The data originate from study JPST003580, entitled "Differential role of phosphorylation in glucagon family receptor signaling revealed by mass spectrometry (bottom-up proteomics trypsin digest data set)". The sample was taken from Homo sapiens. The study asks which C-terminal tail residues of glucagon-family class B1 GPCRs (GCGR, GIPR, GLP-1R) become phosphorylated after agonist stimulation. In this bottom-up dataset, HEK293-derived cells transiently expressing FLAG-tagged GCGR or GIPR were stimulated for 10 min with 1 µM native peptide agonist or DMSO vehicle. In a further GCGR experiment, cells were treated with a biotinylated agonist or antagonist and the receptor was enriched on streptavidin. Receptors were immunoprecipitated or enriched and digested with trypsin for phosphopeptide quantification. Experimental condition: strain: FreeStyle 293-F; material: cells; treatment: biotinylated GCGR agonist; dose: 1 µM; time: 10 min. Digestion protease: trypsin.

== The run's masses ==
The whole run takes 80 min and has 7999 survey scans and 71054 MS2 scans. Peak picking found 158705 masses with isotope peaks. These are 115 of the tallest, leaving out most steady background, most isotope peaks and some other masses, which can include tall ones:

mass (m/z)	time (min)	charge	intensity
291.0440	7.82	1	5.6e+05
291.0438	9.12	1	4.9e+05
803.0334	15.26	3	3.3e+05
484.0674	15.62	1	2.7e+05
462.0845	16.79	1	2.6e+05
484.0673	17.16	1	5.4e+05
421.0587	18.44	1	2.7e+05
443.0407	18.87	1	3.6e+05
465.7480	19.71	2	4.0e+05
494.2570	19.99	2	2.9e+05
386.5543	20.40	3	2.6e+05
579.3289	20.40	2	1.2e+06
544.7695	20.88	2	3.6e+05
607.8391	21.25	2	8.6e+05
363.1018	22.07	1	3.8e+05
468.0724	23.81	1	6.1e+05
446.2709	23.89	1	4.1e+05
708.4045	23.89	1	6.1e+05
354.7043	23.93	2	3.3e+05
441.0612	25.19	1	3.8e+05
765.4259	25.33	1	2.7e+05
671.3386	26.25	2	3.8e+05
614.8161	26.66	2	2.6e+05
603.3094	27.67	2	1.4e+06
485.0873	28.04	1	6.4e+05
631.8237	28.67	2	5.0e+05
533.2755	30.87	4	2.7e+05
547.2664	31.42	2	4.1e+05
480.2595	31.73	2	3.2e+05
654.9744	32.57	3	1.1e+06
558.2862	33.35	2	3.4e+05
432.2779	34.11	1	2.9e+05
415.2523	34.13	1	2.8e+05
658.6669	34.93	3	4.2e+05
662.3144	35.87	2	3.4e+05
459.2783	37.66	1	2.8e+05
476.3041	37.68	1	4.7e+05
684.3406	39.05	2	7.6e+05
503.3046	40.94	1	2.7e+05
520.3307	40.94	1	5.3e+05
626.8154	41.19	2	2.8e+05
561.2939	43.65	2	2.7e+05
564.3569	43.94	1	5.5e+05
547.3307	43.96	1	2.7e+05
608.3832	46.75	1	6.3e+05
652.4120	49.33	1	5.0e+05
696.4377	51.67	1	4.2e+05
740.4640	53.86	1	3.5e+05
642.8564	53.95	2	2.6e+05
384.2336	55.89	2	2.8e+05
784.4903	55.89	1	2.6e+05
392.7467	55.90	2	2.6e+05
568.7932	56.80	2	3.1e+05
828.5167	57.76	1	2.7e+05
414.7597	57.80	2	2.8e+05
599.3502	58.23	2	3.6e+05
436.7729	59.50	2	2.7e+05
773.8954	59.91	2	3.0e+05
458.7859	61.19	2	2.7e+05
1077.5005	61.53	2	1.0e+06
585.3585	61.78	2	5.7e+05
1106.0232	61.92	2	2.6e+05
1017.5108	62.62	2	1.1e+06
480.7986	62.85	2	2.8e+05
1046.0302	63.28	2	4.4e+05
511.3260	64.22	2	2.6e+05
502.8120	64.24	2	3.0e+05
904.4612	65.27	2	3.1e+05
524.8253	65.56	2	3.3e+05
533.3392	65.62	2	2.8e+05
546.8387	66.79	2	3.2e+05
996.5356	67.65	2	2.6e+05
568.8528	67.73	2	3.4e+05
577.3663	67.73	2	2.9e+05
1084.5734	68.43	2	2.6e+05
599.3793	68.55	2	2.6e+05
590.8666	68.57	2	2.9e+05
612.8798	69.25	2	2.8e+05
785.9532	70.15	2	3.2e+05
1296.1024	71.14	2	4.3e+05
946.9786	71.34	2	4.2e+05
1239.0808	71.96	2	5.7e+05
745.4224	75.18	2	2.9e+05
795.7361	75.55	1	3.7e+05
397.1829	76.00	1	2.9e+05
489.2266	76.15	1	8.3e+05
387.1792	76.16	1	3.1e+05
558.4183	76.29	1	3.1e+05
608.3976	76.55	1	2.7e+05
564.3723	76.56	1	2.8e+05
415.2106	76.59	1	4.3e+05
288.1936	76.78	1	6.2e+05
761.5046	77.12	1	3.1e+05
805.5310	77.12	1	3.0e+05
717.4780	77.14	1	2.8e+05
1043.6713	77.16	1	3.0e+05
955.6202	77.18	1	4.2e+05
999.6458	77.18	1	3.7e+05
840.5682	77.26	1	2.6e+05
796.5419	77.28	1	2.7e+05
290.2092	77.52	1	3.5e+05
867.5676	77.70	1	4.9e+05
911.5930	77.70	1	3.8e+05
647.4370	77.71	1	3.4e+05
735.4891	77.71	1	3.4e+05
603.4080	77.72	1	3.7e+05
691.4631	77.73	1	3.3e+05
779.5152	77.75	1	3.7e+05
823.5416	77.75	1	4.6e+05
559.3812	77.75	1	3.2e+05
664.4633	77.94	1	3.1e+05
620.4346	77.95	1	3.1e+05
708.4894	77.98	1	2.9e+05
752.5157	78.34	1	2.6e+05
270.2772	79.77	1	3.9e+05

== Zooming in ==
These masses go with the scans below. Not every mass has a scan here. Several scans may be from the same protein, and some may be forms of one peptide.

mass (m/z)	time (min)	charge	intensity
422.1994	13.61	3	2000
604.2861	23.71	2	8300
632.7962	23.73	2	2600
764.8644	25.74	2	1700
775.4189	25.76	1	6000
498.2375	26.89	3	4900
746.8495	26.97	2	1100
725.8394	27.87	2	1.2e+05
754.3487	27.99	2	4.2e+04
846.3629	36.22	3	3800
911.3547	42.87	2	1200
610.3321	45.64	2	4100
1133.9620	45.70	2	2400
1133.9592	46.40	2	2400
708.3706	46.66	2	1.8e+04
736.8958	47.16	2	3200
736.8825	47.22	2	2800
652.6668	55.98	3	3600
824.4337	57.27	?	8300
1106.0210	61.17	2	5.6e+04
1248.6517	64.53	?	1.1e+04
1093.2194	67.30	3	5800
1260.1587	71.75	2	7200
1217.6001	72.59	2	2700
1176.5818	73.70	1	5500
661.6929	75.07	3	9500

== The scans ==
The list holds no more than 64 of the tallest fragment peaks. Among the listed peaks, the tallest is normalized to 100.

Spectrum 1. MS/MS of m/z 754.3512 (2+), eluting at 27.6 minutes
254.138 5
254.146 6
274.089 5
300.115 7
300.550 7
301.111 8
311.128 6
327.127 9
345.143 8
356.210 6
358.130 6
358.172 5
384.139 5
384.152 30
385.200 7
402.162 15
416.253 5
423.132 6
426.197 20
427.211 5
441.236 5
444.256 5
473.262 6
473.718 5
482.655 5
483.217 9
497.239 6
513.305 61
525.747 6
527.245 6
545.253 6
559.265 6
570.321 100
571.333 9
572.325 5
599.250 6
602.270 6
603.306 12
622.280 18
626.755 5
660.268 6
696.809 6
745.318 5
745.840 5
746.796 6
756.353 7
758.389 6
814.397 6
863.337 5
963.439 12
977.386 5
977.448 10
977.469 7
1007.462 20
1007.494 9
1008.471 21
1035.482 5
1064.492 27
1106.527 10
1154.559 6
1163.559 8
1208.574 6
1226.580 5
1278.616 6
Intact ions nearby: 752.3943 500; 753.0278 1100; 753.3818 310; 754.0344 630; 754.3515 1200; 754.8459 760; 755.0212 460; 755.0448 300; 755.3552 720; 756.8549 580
Fragment ions: y4 = 416.253, y5 = 513.305, y7 = 814.397, y8 = 977.448, y9 = 1064.492, y10 = 1163.559, b4 = 345.143, b4-H2O = 327.127, b5-H2O = 426.197, b9-H2O = 977.386, precursor-NH3 2+ = 745.840
Suggested sequence: GDATVSYE(+57.02)DPPTAK
Estimated probability: 15%
Next best: GDATVSYED(+57.02)PPTAK (prob. 15%); (+57.02)-GDATVSYEDPPTAK (prob. 10%)
Positional isomers that this scan does not fully resolve.

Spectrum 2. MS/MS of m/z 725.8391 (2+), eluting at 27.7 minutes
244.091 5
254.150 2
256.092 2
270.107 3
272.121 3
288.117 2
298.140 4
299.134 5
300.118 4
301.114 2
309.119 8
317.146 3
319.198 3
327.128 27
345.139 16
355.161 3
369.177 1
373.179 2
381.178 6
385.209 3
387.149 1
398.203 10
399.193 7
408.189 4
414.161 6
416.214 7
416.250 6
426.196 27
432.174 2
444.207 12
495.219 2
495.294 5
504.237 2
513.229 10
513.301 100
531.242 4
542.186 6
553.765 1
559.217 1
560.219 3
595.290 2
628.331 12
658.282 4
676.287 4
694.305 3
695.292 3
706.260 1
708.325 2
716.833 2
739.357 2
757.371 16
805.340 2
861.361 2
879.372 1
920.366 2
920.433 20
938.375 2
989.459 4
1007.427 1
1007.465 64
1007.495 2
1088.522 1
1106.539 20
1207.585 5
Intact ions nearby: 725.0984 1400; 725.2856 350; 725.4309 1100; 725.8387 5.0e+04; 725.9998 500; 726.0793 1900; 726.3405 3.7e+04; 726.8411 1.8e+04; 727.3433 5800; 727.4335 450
Fragment ions: y3 = 319.198, y4 = 416.250, y5 = 513.301, y6 = 628.331, y7 = 757.371, y8 = 920.433, y9 = 1007.465, y9 2+ = 504.237, y10 = 1106.539, y10 2+ = 553.765, y11 = 1207.585, b3 = 244.091, b4 = 345.139, b5 = 444.207, b6 = 531.242, b7 = 694.305, b9 = 938.375, y5-H2O = 495.294, y7-H2O = 739.357, y9-H2O = 989.459, y10-H2O = 1088.522, y11-H2O 2+ = 595.290, b4-H2O = 327.128, b5-H2O = 426.196, b6-H2O = 513.229, b7-H2O = 676.287, b8-H2O = 805.340, b9-H2O = 920.366, a4 = 317.146, a5 = 416.214, precursor-H2O 2+ = 716.833, DAT-H2O internal = 270.107, DAT internal = 288.117
Suggested sequence: GDATVSYEDPPTAK
Estimated probability: 99%

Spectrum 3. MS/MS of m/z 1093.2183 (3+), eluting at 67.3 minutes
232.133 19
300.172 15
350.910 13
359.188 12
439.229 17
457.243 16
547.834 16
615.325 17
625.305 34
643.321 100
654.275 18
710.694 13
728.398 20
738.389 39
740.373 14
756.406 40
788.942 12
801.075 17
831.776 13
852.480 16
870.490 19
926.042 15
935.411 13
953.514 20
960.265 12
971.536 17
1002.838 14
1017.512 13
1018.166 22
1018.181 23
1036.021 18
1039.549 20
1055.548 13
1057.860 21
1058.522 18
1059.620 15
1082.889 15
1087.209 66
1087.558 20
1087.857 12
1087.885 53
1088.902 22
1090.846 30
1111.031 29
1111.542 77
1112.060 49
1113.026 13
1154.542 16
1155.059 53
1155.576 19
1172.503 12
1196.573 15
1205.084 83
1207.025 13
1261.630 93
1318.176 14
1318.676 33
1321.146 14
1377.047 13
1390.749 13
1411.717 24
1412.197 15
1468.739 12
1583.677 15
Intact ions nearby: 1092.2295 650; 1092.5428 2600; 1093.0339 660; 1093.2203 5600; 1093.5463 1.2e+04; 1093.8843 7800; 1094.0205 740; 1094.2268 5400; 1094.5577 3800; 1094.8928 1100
Fragment ions: y12 = 1390.749, y20 2+ = 1111.031, y21 2+ = 1154.542, y22 2+ = 1205.084, y23 2+ = 1261.630, y24 2+ = 1318.176, y27 3+ = 1017.512, b4 = 457.243, b5 = 643.321, b6 = 756.406, y22-NH3 2+ = 1196.573, b4-H2O = 439.229, b5-H2O = 625.305, b6-H2O = 738.389, b8-NH3 = 953.514, b9-H2O = 1039.549, a5 = 615.325, precursor-H2O 3+ = 1087.209, precursor-NH3 3+ = 1087.558, WL internal = 300.172, precursor-NH3 3+ isotope = 1087.885, y24 2+ isotope = 1318.676
Suggested sequence: INTQWLLTSGTTEANAWKSTLVGH(+57.02)DTFTK
Estimated probability: 30%
Next best: INTQWLLTSGTTEANAWKSTLVGHD(+57.02)TFTK (prob. 5%)
Positional isomers that this scan does not fully resolve.

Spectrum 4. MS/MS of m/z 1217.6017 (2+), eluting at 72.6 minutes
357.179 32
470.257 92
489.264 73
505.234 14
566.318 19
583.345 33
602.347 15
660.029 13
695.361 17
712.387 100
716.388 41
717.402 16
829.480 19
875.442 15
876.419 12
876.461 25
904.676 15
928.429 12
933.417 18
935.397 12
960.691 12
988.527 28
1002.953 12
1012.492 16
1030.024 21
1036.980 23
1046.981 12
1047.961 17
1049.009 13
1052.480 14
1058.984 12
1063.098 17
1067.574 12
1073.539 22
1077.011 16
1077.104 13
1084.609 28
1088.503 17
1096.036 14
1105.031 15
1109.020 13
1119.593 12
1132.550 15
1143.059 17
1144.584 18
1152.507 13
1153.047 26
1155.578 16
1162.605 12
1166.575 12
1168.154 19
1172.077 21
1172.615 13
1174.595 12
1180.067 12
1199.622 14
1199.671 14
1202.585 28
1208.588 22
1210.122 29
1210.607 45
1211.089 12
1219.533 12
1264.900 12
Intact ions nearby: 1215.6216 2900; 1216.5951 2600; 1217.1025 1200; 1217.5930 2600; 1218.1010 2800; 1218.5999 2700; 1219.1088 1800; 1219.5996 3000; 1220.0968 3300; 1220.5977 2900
Fragment ions: y4 = 489.264, y5 = 602.347, y6 = 716.388, y7 = 829.480, y9 = 1073.539, y10 = 1202.585, b3 = 357.179, b4 = 470.257, b5 = 583.345, b6 = 712.387, b7 = 875.442, b8 = 988.527, y18-NH3 2+ = 1088.503, precursor-H2O 2+ = 1208.588
Suggested sequence: (+57.02)-ALDLLEYIDEEEDININDLK
Estimated probability: 75%

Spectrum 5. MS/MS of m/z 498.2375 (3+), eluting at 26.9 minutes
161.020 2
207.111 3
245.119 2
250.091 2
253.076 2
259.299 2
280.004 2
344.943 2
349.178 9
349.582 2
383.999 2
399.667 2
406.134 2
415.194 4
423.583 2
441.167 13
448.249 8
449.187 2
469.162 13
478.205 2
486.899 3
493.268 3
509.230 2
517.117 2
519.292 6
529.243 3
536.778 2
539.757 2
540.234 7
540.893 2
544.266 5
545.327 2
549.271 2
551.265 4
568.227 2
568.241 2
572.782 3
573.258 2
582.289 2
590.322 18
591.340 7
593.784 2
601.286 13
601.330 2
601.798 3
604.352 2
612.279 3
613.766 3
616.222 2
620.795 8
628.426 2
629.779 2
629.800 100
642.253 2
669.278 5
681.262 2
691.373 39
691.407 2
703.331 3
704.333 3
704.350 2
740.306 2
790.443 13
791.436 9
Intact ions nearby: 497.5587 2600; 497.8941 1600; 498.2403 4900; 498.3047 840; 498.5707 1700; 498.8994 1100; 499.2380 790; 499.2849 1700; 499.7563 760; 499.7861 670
Fragment ions: y3 = 349.178, y4 = 448.249, y5 = 519.292, y6 = 590.322, y7 = 691.373, y8 = 790.443, y10 2+ = 544.266, y11 2+ = 572.782, y12 2+ = 601.286, y13 2+ = 629.800, y14 2+ = 703.331, y13-H2O 2+ = 620.795, a2 = 207.111
Suggested sequence: SFGGGC(+57.02)HVTAAVSSR
Estimated probability: 99%

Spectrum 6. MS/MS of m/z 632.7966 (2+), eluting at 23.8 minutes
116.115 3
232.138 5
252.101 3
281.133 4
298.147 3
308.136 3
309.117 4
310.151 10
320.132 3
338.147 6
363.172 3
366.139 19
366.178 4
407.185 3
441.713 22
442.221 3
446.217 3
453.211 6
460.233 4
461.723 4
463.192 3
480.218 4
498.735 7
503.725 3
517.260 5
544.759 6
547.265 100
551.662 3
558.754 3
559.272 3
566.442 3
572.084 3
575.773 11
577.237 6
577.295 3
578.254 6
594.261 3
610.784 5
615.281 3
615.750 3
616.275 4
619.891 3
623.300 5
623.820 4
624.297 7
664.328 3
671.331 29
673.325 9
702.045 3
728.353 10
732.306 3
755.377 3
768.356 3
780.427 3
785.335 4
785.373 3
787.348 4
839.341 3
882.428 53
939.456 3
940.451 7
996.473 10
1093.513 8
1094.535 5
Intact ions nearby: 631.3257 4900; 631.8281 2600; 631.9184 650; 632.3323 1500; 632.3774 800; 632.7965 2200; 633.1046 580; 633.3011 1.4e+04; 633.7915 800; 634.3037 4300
Fragment ions: y2 = 232.138, y4 = 460.233, y5 = 517.260, y7 = 671.331, y8 = 728.353, y9 = 785.373, y10 = 882.428, y10 2+ = 441.713, y11 = 939.456, y12 = 996.473, y12 2+ = 498.735, y13 = 1093.513, y13 2+ = 547.265, y14 2+ = 575.773, b6 = 480.218, b8 = 594.261, y4-H2O = 442.221, y9-NH3 = 768.356, b4-H2O = 308.136, b11-H2O = 787.348, PGGPG internal = 366.178
Suggested sequence: (+57.02)-GGPGGPGGPGGPMGR
Estimated probability: 65%

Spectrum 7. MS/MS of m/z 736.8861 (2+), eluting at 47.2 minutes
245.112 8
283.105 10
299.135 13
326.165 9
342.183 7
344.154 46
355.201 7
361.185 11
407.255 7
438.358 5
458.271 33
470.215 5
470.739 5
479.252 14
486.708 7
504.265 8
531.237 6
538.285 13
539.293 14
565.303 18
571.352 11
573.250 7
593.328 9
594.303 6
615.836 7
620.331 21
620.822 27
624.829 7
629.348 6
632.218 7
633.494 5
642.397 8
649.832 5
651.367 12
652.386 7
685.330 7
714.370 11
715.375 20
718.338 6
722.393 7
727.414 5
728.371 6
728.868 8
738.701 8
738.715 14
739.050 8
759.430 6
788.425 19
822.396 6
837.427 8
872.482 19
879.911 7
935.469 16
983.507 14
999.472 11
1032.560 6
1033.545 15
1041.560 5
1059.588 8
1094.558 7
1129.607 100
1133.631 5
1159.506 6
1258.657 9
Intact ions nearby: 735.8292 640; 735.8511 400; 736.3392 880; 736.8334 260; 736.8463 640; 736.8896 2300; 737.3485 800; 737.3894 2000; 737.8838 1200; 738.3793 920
Fragment ions: y4 = 538.285, y5 = 651.367, y6 = 788.425, y8 = 1032.560, y9 = 1129.607, y9 2+ = 565.303, b3 = 344.154, b6 = 685.330, b7 = 822.396, b8 = 935.469, y2-NH3 = 245.112, y10-H2O 2+ = 620.331, y10-NH3 2+ = 620.822, precursor-NH3 2+ = 728.371, PMI internal = 342.183, precursor-NH3 2+ isotope = 728.868
Suggested sequence: (+57.02)-TGQPMIHIYLDK
Estimated probability: 70%

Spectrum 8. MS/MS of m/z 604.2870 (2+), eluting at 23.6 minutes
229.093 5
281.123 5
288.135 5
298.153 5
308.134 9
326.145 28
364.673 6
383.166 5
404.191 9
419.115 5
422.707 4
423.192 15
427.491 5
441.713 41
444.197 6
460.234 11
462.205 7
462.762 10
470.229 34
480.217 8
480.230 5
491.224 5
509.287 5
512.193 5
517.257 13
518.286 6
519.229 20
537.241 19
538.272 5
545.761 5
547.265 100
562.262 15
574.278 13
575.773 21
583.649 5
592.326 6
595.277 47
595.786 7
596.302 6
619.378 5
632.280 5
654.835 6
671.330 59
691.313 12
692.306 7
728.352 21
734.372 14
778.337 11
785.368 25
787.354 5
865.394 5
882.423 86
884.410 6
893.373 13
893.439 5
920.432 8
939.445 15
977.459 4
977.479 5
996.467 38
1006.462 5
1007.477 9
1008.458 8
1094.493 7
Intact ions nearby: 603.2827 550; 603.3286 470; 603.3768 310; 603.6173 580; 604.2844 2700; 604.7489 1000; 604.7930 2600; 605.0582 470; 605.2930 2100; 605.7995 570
Fragment ions: y4 = 460.234, y5 = 517.257, y6 = 574.278, y7 = 671.330, y8 = 728.352, y8 2+ = 364.673, y9 = 785.368, y10 = 882.423, y10 2+ = 441.713, y11 = 939.445, y11 2+ = 470.229, y12 = 996.467, y13 2+ = 547.265, y14 2+ = 575.773, b5 = 326.145, b6 = 423.192, b7 = 480.217, b8 = 537.241, b10 = 691.313, y10-NH3 = 865.394, b5-H2O = 308.134, b7-H2O = 462.205, b8-H2O = 519.229, precursor-H2O 2+ = 595.277
Suggested sequence: GGPGGPGGPGGPMGR
Estimated probability: 99%

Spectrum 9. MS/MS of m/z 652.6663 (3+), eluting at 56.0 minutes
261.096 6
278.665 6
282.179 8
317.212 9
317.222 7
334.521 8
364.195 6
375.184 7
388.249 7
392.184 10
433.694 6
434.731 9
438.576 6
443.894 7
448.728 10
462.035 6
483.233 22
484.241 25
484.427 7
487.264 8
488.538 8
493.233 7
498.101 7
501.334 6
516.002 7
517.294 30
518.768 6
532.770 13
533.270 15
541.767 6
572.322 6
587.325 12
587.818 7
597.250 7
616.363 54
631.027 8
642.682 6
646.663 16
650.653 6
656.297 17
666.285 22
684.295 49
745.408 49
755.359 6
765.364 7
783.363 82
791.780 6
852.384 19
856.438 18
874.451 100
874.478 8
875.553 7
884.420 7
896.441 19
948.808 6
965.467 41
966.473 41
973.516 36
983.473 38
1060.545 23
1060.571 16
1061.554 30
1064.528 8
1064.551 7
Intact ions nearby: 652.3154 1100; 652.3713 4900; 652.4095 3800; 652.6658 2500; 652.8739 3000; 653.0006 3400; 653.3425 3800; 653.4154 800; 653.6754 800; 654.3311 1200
Fragment ions: y3 = 317.222, y4 = 388.249, y5 = 517.294, y6 = 616.363, y7 = 745.408, y8 = 874.451, y9 = 973.516, y9 2+ = 487.264, y10 = 1060.545, y11 2+ = 587.325, b7 = 684.295, b8 = 783.363, b8 2+ = 392.184, b9 = 896.441, b9 2+ = 448.728, b10 = 983.473, b11 2+ = 541.767, y8-H2O = 856.438, b7-H2O = 666.285, b8-H2O = 765.364, b10-H2O = 965.467, b10-H2O 2+ = 483.233, b11-H2O = 1064.528, b11-H2O 2+ = 532.770, a7 = 656.297, precursor-H2O 3+ = 646.663, b11-H2O 2+ isotope = 533.270, b10-H2O isotope = 966.473, y10 isotope = 1061.554
Suggested sequence: ESSHSGVVLSVEEVEAGLK
Estimated probability: 99%

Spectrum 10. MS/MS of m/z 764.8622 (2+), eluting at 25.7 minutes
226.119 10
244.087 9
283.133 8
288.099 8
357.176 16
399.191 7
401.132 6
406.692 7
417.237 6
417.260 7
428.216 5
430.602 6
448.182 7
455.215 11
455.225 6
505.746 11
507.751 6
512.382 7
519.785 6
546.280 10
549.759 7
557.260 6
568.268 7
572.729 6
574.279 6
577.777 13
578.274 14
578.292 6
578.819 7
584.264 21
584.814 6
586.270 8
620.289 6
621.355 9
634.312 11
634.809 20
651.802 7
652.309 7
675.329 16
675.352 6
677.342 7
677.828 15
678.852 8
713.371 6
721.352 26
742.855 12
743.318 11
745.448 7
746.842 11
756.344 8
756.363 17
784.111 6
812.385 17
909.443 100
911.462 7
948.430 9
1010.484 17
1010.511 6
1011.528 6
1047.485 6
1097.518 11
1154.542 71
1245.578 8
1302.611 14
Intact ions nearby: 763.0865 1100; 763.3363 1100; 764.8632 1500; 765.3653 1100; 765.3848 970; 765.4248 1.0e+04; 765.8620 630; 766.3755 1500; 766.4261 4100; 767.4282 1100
Fragment ions: y4 = 546.280, y5 = 675.329, y6 = 812.385, y7 = 909.443, y7 2+ = 455.225, y8 = 1010.484, y8 2+ = 505.746, y9 = 1097.518, y10 = 1154.542, y10 2+ = 577.777, y11 2+ = 634.312, y12 2+ = 677.828, y13 2+ = 721.352, b7 = 620.289, b4-H2O = 357.176, precursor-NH3 2+ = 756.344, y10 2+ isotope = 578.274
Suggested sequence: SSSLGSTPHEELER
Estimated probability: 99%

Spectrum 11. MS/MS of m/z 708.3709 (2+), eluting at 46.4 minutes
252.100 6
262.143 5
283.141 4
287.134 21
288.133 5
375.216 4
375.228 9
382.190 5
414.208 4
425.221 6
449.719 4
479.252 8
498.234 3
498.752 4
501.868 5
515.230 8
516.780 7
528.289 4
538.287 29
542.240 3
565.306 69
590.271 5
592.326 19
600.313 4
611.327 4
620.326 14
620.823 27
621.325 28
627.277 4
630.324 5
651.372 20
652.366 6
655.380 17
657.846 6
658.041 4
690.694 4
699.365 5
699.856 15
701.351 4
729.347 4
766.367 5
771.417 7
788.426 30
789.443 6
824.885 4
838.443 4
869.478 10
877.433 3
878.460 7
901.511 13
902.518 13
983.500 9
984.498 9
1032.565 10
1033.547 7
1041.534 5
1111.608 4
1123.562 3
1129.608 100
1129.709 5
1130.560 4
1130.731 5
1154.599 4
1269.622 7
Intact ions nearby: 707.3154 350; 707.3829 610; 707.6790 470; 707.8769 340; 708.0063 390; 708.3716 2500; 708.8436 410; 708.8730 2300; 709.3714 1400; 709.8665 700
Fragment ions: y2 = 262.143, y3 = 375.228, y4 = 538.287, y5 = 651.372, y6 = 788.426, y7 = 901.511, y8 = 1032.565, y8 2+ = 516.780, y9 = 1129.608, y9 2+ = 565.306, y11 2+ = 657.846, b3 = 287.134, b5 = 515.230, b8 = 878.460, b9 = 1041.534, b10 = 1154.599, b11 = 1269.622, y9-H2O = 1111.608, y10-H2O 2+ = 620.326, y10-NH3 2+ = 620.823, precursor-H2O 2+ = 699.365, precursor-NH3 2+ = 699.856, GQP internal = 283.141, MIH internal = 382.190, PMIHI internal = 592.326, y10-NH3 2+ isotope = 621.325, y7 isotope = 902.518
Suggested sequence: TGQPMIHIYLDK
Estimated probability: 99%

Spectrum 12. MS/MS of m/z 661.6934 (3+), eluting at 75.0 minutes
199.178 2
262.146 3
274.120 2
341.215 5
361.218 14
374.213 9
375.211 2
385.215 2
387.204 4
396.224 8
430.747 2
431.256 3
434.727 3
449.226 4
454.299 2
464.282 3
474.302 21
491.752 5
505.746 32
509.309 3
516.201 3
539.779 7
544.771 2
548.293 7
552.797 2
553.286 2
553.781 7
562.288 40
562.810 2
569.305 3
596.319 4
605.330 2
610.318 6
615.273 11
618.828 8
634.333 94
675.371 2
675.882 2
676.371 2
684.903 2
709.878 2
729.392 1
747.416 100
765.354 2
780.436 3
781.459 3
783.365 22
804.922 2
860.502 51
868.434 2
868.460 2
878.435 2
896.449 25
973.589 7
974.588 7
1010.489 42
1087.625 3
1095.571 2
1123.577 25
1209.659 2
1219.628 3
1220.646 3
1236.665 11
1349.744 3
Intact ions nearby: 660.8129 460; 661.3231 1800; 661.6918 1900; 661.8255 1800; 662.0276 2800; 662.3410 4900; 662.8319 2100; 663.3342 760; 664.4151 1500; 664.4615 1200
Fragment ions: y2 = 262.146, y3 = 361.218, y4 = 474.302, y5 = 634.333, y6 = 747.416, y6 2+ = 374.213, y7 = 860.502, y7 2+ = 430.747, y8 = 973.589, y9 = 1087.625, y12 2+ = 684.903, b4 = 516.201, b5 = 615.273, b7 = 783.365, b8 = 896.449, b9 = 1010.489, b9 2+ = 505.746, b10 = 1123.577, b10 2+ = 562.288, b11 = 1236.665, b11 2+ = 618.828, b12 = 1349.744, b12 2+ = 675.371, b7-H2O = 765.354, b8-H2O = 878.435, b10-H2O 2+ = 553.286, b10-NH3 2+ = 553.781, b11-NH3 = 1219.628, b11-NH3 2+ = 610.318, a10 = 1095.571, IC(+57.02) internal = 274.120, LNL internal = 341.215, ERV internal = 385.215, LIC(+57.02) internal = 387.204, PALN internal = 396.224, LNLL internal = 454.299, PALNL internal = 509.309, y8 isotope = 974.588
Suggested sequence: DDERVPALNLLIC(+57.02)LVSR
Estimated probability: 99%

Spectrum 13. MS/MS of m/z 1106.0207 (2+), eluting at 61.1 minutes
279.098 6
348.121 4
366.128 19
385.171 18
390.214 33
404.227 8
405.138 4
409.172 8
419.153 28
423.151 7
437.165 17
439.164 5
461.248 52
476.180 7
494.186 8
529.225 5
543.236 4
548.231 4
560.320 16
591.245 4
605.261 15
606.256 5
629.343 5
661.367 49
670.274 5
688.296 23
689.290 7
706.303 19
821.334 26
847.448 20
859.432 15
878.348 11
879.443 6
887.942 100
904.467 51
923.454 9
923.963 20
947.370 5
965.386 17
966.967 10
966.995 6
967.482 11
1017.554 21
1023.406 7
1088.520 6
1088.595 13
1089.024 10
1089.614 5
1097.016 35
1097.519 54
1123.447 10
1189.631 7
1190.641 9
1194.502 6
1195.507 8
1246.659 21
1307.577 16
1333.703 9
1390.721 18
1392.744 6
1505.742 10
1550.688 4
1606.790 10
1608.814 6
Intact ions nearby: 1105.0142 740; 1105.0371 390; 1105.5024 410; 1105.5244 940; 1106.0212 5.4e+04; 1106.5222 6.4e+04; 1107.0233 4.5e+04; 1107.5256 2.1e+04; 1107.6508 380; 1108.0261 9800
Fragment ions: nothing assigned
Suggested sequence: no reliable match

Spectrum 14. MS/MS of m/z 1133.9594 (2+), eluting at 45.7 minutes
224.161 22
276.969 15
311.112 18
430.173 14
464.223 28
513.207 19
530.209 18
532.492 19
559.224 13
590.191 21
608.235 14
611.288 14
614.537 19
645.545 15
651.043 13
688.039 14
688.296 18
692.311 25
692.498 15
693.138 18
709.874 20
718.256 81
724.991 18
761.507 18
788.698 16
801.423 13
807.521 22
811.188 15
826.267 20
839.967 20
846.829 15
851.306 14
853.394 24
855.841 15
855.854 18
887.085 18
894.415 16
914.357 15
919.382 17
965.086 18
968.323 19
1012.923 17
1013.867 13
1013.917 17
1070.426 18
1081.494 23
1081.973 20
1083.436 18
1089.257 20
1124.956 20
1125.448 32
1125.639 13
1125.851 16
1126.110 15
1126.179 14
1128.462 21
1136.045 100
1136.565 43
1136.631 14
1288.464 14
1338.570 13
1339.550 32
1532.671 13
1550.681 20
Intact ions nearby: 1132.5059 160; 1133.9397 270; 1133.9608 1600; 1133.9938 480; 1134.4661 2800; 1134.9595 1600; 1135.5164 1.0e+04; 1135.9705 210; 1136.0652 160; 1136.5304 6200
Fragment ions: y3 = 464.223, y4 = 611.288, y6 = 853.394, y11 = 1338.570, y15 2+ = 919.382, b4 = 430.173, b6 = 718.256, b10 = 1083.436, y14-NH3 2+ = 846.829, precursor-H2O 2+ = 1124.956, precursor-NH3 2+ = 1125.448
Suggested sequence: AGDWQC(+57.02)PNPGC(+57.02)GNQNFAW(+31.99)R
Estimated probability: 40%

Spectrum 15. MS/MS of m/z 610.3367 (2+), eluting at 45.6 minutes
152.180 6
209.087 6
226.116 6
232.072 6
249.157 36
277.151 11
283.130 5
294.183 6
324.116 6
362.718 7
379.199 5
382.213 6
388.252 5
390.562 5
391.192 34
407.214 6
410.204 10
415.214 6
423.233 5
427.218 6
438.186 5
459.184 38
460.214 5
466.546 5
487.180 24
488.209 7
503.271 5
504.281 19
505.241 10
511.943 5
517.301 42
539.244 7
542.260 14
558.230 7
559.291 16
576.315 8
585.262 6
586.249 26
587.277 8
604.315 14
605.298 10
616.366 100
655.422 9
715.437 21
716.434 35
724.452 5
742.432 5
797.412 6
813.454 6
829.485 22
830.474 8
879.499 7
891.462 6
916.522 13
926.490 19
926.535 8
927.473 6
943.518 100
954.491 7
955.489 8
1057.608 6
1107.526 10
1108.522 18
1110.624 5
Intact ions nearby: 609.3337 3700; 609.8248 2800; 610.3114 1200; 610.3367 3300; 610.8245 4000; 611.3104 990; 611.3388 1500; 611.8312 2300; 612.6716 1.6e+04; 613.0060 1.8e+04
Fragment ions: y3 = 388.252, y4 = 517.301, y5 = 616.366, y6 = 715.437, y7 = 829.485, y8 = 943.518, b2 = 277.151, b3 = 391.192, b4 = 505.241, b5 = 604.315, y8-NH3 = 926.490, b4-NH3 = 488.209, b5-NH3 = 587.277, a2 = 249.157, a5 = 576.315
Suggested sequence: YLNNVVEQLK
Estimated probability: 99%

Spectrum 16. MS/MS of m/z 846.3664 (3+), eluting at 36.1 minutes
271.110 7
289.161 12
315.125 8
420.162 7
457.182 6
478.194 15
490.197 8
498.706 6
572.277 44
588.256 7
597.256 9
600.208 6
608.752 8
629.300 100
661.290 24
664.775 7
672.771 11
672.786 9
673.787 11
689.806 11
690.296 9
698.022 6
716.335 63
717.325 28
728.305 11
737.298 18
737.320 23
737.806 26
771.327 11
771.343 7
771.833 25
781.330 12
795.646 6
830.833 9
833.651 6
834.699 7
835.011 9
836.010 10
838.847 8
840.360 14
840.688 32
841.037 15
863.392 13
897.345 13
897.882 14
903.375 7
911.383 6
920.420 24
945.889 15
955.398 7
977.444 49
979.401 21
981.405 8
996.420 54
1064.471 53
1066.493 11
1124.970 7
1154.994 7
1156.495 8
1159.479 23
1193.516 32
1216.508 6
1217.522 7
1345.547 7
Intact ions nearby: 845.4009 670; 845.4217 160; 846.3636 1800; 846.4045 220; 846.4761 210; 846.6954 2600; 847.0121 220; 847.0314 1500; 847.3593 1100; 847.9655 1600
Fragment ions: y2 = 289.161, y5 = 572.277, y6 = 629.300, y7 = 716.335, y8 = 863.392, y9 = 920.420, y10 = 977.444, y11 = 1064.471, y12 = 1193.516, y12 2+ = 597.256, y13 2+ = 661.290, y14 2+ = 689.806, y15 2+ = 771.327, b8 = 897.345, b9 = 996.420, b9 2+ = 498.706, b10 = 1159.479, b11 = 1216.508, b11 2+ = 608.752, b12 2+ = 672.786, b13 2+ = 737.298, b17 2+ = 911.383, b22 2+ = 1124.970, y12-H2O 2+ = 588.256, b3-H2O = 420.162, b9-NH3 = 979.401, b9-NH3 2+ = 490.197, b13-H2O 2+ = 728.305, b18-H2O 2+ = 945.889, precursor-H2O 3+ = 840.360, precursor-NH3 3+ = 840.688, YGQE internal = 478.194, b13 2+ isotope = 737.806, b11 isotope = 1217.522
Suggested sequence: (+57.02)-QDHPSSMGVYGQESGGFSGPGENR
Estimated probability: 40%
Next best: QDH(+57.02)PSSMGVYGQESGGFSGPGENR (prob. 25%)
Positional isomers that this scan does not fully resolve.

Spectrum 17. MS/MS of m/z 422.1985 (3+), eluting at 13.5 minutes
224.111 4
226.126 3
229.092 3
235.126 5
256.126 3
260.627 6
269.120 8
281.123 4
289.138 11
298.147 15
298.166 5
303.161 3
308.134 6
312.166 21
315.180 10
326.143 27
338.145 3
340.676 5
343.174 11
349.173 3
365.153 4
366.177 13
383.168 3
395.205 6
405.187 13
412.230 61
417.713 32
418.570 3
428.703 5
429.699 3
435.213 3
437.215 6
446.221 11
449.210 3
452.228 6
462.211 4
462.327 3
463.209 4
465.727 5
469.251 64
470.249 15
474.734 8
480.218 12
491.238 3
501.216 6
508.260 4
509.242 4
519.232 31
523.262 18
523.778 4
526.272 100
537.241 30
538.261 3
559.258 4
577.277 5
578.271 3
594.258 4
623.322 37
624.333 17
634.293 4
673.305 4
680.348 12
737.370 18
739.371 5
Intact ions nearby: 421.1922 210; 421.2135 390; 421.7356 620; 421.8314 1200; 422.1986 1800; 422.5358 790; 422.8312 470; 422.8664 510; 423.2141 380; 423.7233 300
Fragment ions: nothing assigned
Suggested sequence: unknown

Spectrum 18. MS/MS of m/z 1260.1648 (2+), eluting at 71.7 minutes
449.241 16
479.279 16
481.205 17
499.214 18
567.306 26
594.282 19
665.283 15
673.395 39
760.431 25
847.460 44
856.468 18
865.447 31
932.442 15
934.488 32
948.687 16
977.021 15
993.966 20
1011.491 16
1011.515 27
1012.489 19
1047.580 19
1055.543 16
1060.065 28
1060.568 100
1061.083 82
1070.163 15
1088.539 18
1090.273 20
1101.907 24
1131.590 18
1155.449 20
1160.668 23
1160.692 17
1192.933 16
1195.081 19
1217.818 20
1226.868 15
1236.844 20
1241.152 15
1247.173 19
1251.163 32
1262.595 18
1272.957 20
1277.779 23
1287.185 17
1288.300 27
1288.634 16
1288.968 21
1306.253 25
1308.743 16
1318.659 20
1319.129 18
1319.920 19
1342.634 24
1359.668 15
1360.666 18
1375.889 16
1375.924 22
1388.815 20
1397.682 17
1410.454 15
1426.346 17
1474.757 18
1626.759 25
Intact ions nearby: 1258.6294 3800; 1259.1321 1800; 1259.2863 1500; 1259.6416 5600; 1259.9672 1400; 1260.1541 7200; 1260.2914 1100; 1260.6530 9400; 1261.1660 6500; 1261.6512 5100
Fragment ions: y6 = 673.395, y7 = 760.431, y8 = 847.460, y9 = 934.488, y10 = 1047.580, y11 = 1160.668, b4 = 499.214, b9 = 1011.515, b13 = 1359.668, b4-H2O = 481.205, b5-H2O = 594.282, b8-H2O = 865.447, b13-NH3 = 1342.634, precursor-H2O 2+ = 1251.163, SFLT internal = 449.241, b13 isotope = 1360.666
Suggested sequence: TYSFLTAVQGGSFILSSSGSQLIR
Estimated probability: 90%

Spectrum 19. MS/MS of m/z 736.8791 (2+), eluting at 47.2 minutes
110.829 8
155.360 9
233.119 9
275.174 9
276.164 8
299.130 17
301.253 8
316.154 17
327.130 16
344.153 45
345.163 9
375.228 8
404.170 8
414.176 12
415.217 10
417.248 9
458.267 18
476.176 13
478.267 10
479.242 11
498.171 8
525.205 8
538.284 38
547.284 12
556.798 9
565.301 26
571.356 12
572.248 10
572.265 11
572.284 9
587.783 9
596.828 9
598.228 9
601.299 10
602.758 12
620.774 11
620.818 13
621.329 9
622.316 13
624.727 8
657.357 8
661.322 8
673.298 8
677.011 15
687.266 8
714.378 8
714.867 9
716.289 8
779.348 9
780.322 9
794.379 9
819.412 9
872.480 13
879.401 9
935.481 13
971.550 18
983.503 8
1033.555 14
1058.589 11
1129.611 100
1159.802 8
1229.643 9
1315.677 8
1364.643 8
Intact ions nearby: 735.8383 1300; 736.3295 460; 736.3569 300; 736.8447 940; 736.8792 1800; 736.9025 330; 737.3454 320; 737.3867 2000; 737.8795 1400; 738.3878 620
Fragment ions: nothing assigned
Suggested sequence: no confident match

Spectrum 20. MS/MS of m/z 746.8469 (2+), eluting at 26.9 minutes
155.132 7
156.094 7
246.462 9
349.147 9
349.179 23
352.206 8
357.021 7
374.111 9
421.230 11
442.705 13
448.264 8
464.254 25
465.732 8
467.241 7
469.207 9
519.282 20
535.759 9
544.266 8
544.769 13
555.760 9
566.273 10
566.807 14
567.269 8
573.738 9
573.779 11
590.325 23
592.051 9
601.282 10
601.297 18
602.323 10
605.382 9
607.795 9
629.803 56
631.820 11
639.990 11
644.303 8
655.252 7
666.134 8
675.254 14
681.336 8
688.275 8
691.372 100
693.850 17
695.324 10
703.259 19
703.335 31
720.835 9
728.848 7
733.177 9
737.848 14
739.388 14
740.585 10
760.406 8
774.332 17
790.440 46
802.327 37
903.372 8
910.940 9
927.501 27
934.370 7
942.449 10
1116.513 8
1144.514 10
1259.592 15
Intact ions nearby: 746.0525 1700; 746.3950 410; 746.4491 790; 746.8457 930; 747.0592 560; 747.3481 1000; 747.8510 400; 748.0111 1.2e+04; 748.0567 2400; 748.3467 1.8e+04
Same neutral mass as scan 5, at another charge and at about the same time. Shared peaks include that scan's y5, y6, y7, y8, y10 2+, y12 2+, y13 2+ and y14 2+.
Fragment ions: y3 = 349.179, y5 = 519.282, y6 = 590.325, y7 = 691.372, y8 = 790.440, y9 = 927.501, y9 2+ = 464.254, y10 2+ = 544.266, y12 2+ = 601.297, y13 2+ = 629.803, y14 2+ = 703.335, b4 = 349.147, b7 = 703.259, b8 = 802.327, b9 = 903.372, b12 = 1144.514, y10-NH3 2+ = 535.759, a8 = 774.332, precursor-H2O 2+ = 737.848
Suggested sequence: SFGGGC(+57.02)HVTAAVSSR
Estimated probability: 99%

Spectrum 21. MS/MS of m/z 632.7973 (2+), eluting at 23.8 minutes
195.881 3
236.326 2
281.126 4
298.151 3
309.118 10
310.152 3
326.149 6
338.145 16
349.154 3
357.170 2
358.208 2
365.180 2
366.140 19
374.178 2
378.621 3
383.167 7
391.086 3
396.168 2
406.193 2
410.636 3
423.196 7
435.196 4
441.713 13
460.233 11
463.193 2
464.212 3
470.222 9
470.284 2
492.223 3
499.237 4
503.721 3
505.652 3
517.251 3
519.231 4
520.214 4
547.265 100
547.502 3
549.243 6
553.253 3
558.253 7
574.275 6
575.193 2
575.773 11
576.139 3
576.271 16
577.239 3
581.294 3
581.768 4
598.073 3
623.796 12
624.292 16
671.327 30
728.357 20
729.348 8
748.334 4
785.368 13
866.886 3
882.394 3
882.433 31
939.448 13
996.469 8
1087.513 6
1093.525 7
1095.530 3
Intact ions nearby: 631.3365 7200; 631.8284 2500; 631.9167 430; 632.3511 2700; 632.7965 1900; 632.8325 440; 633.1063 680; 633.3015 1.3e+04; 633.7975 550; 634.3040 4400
Relative to scan 8, this peptide measures about 57.02 Da heavier. Shared peaks include that scan's y9, y10, y10 2+, y11, y11 2+, y12, y13 2+ and y14 2+. Shifted by that mass: that scan's b5 to 383.167, b10 to 748.334.
Fragment ions: y4 = 460.233, y5 = 517.251, y6 = 574.275, y7 = 671.327, y8 = 728.357, y9 = 785.368, y10 = 882.433, y10 2+ = 441.713, y11 = 939.448, y11 2+ = 470.222, y12 = 996.469, y13 = 1093.525, y13 2+ = 547.265, y14 2+ = 575.773, b4 = 326.149, b5 = 383.167, b10 = 748.334, b7-H2O = 519.231, a4 = 298.151, precursor-H2O 2+ = 623.796, precursor-NH3 2+ = 624.292, PGGPGG internal = 423.196
Suggested sequence: (+57.02)-GGPGGPGGPGGPMGR
Estimated probability: 80%

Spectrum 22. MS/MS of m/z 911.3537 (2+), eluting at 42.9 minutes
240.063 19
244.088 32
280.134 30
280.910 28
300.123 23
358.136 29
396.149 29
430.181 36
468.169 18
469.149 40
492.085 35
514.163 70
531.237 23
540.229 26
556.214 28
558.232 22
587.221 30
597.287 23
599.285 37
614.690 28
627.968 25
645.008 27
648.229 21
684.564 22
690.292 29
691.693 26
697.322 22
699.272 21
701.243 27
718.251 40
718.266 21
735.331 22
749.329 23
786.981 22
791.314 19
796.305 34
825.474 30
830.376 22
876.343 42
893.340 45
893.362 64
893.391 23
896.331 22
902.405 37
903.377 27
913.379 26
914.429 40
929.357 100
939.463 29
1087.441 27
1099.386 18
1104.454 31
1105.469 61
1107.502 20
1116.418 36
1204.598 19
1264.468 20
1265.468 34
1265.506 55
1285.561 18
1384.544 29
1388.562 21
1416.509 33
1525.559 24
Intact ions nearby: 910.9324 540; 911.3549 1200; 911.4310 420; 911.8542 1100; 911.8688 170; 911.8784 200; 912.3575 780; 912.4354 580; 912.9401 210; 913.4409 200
Fragment ions: y2 = 280.134, y7 = 796.305, y8 = 893.362, y10 = 1104.454, y11 = 1264.468, b3 = 244.088, b5 = 558.232, b6 = 718.266, b8 = 929.357, y8-NH3 = 876.343, y10-NH3 = 1087.441, b5-H2O = 540.229, b6-NH3 = 701.243, b14-NH3 = 1525.559
Suggested sequence: AGDWQC(+57.02)PNPGC(+57.02)GNQNF
Estimated probability: 85%

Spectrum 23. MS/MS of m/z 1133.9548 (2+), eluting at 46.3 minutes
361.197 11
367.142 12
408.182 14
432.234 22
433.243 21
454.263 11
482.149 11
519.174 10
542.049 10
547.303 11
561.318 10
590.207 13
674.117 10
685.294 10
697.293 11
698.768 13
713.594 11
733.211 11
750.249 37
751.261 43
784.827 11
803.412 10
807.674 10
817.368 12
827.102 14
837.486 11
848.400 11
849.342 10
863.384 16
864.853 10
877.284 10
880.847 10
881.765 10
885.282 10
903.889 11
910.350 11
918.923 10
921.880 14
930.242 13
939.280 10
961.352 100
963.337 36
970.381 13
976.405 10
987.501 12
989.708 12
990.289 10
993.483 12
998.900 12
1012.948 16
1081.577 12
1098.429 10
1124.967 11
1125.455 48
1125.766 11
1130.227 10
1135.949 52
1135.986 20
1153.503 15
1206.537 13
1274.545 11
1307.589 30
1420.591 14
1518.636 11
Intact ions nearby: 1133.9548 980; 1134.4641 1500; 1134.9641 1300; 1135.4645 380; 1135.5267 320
Fragment ions: y2 = 361.197, y3 = 432.234, y12 = 1420.591, y18 2+ = 1098.429, b6 = 750.249, b8 = 961.352, b6-NH3 = 733.211, precursor-H2O 2+ = 1124.967, precursor-NH3 2+ = 1125.455
Suggested sequence: AGDW(+31.99)QC(+57.02)PNPGC(+57.02)GNQNFAWR
Estimated probability: 35%

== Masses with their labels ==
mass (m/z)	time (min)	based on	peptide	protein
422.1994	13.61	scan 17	unassigned	-
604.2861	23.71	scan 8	GGPGGPGGPGGPMGR	EWSR1
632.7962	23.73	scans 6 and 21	(+57.02)-GGPGGPGGPGGPMGR (uncertain)	EWSR1, if the peptide is right
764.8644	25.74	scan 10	SSSLGSTPHEELER	EIF4ENIF1
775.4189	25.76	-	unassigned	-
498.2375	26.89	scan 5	SFGGGC(+57.02)HVTAAVSSR	EIF4ENIF1
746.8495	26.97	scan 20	SFGGGC(+57.02)HVTAAVSSR	EIF4ENIF1
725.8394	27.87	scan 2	GDATVSYEDPPTAK	EWSR1
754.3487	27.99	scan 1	GDATVSYE(+57.02)DPPTAK (only a guess)	EWSR1, if the peptide is right
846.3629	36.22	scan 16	(+57.02)-QDHPSSMGVYGQESGGFSGPGENR (only a guess)	EWSR1, if the peptide is right
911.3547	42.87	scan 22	AGDWQC(+57.02)PNPGC(+57.02)GNQNF	EWSR1
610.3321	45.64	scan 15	YLNNVVEQLK	MAD2L1
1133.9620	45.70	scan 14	AGDWQC(+57.02)PNPGC(+57.02)GNQNFAW(+31.99)R (only a guess)	EWSR1, if the peptide is right
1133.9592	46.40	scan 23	AGDW(+31.99)QC(+57.02)PNPGC(+57.02)GNQNFAWR (only a guess)	EWSR1, if the peptide is right
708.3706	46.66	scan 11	TGQPMIHIYLDK	EWSR1
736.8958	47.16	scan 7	(+57.02)-TGQPMIHIYLDK (uncertain)	EWSR1, if the peptide is right
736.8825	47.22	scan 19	unassigned	-
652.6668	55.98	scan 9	ESSHSGVVLSVEEVEAGLK	EIF4ENIF1
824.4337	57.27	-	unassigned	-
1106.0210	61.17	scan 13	unassigned	-
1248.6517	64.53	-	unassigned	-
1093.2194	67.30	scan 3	INTQWLLTSGTTEANAWKSTLVGH(+57.02)DTFTK (only a guess)	Streptavidin (P22629) of Streptomyces avidinii, a contaminant, if the peptide is right
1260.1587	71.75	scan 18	TYSFLTAVQGGSFILSSSGSQLIR	NUP133
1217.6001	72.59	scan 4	(+57.02)-ALDLLEYIDEEEDININDLK (uncertain)	NUP133, if the peptide is right
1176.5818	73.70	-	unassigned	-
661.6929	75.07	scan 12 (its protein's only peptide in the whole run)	DDERVPALNLLIC(+57.02)LVSR	GEMIN2 (rests on one peptide)

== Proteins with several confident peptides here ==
- Scans 2, 8, 11 and 22: 4 peptides of RNA-binding protein EWS (EWSR1, Q01844). These scans cover residues 393-404, 411-424, 472-486 and 519-534 of its 656 residues. Scans 1, 6, 7, 14, 16, 21 and 23 may belong here too.
- Scans 5, 9, 10 and 20: 3 peptides of Eukaryotic translation initiation factor 4E transporter (EIF4ENIF1, Q9NRA8). These scans cover residues 120-134, 351-364 and 425-443 of its 985 residues.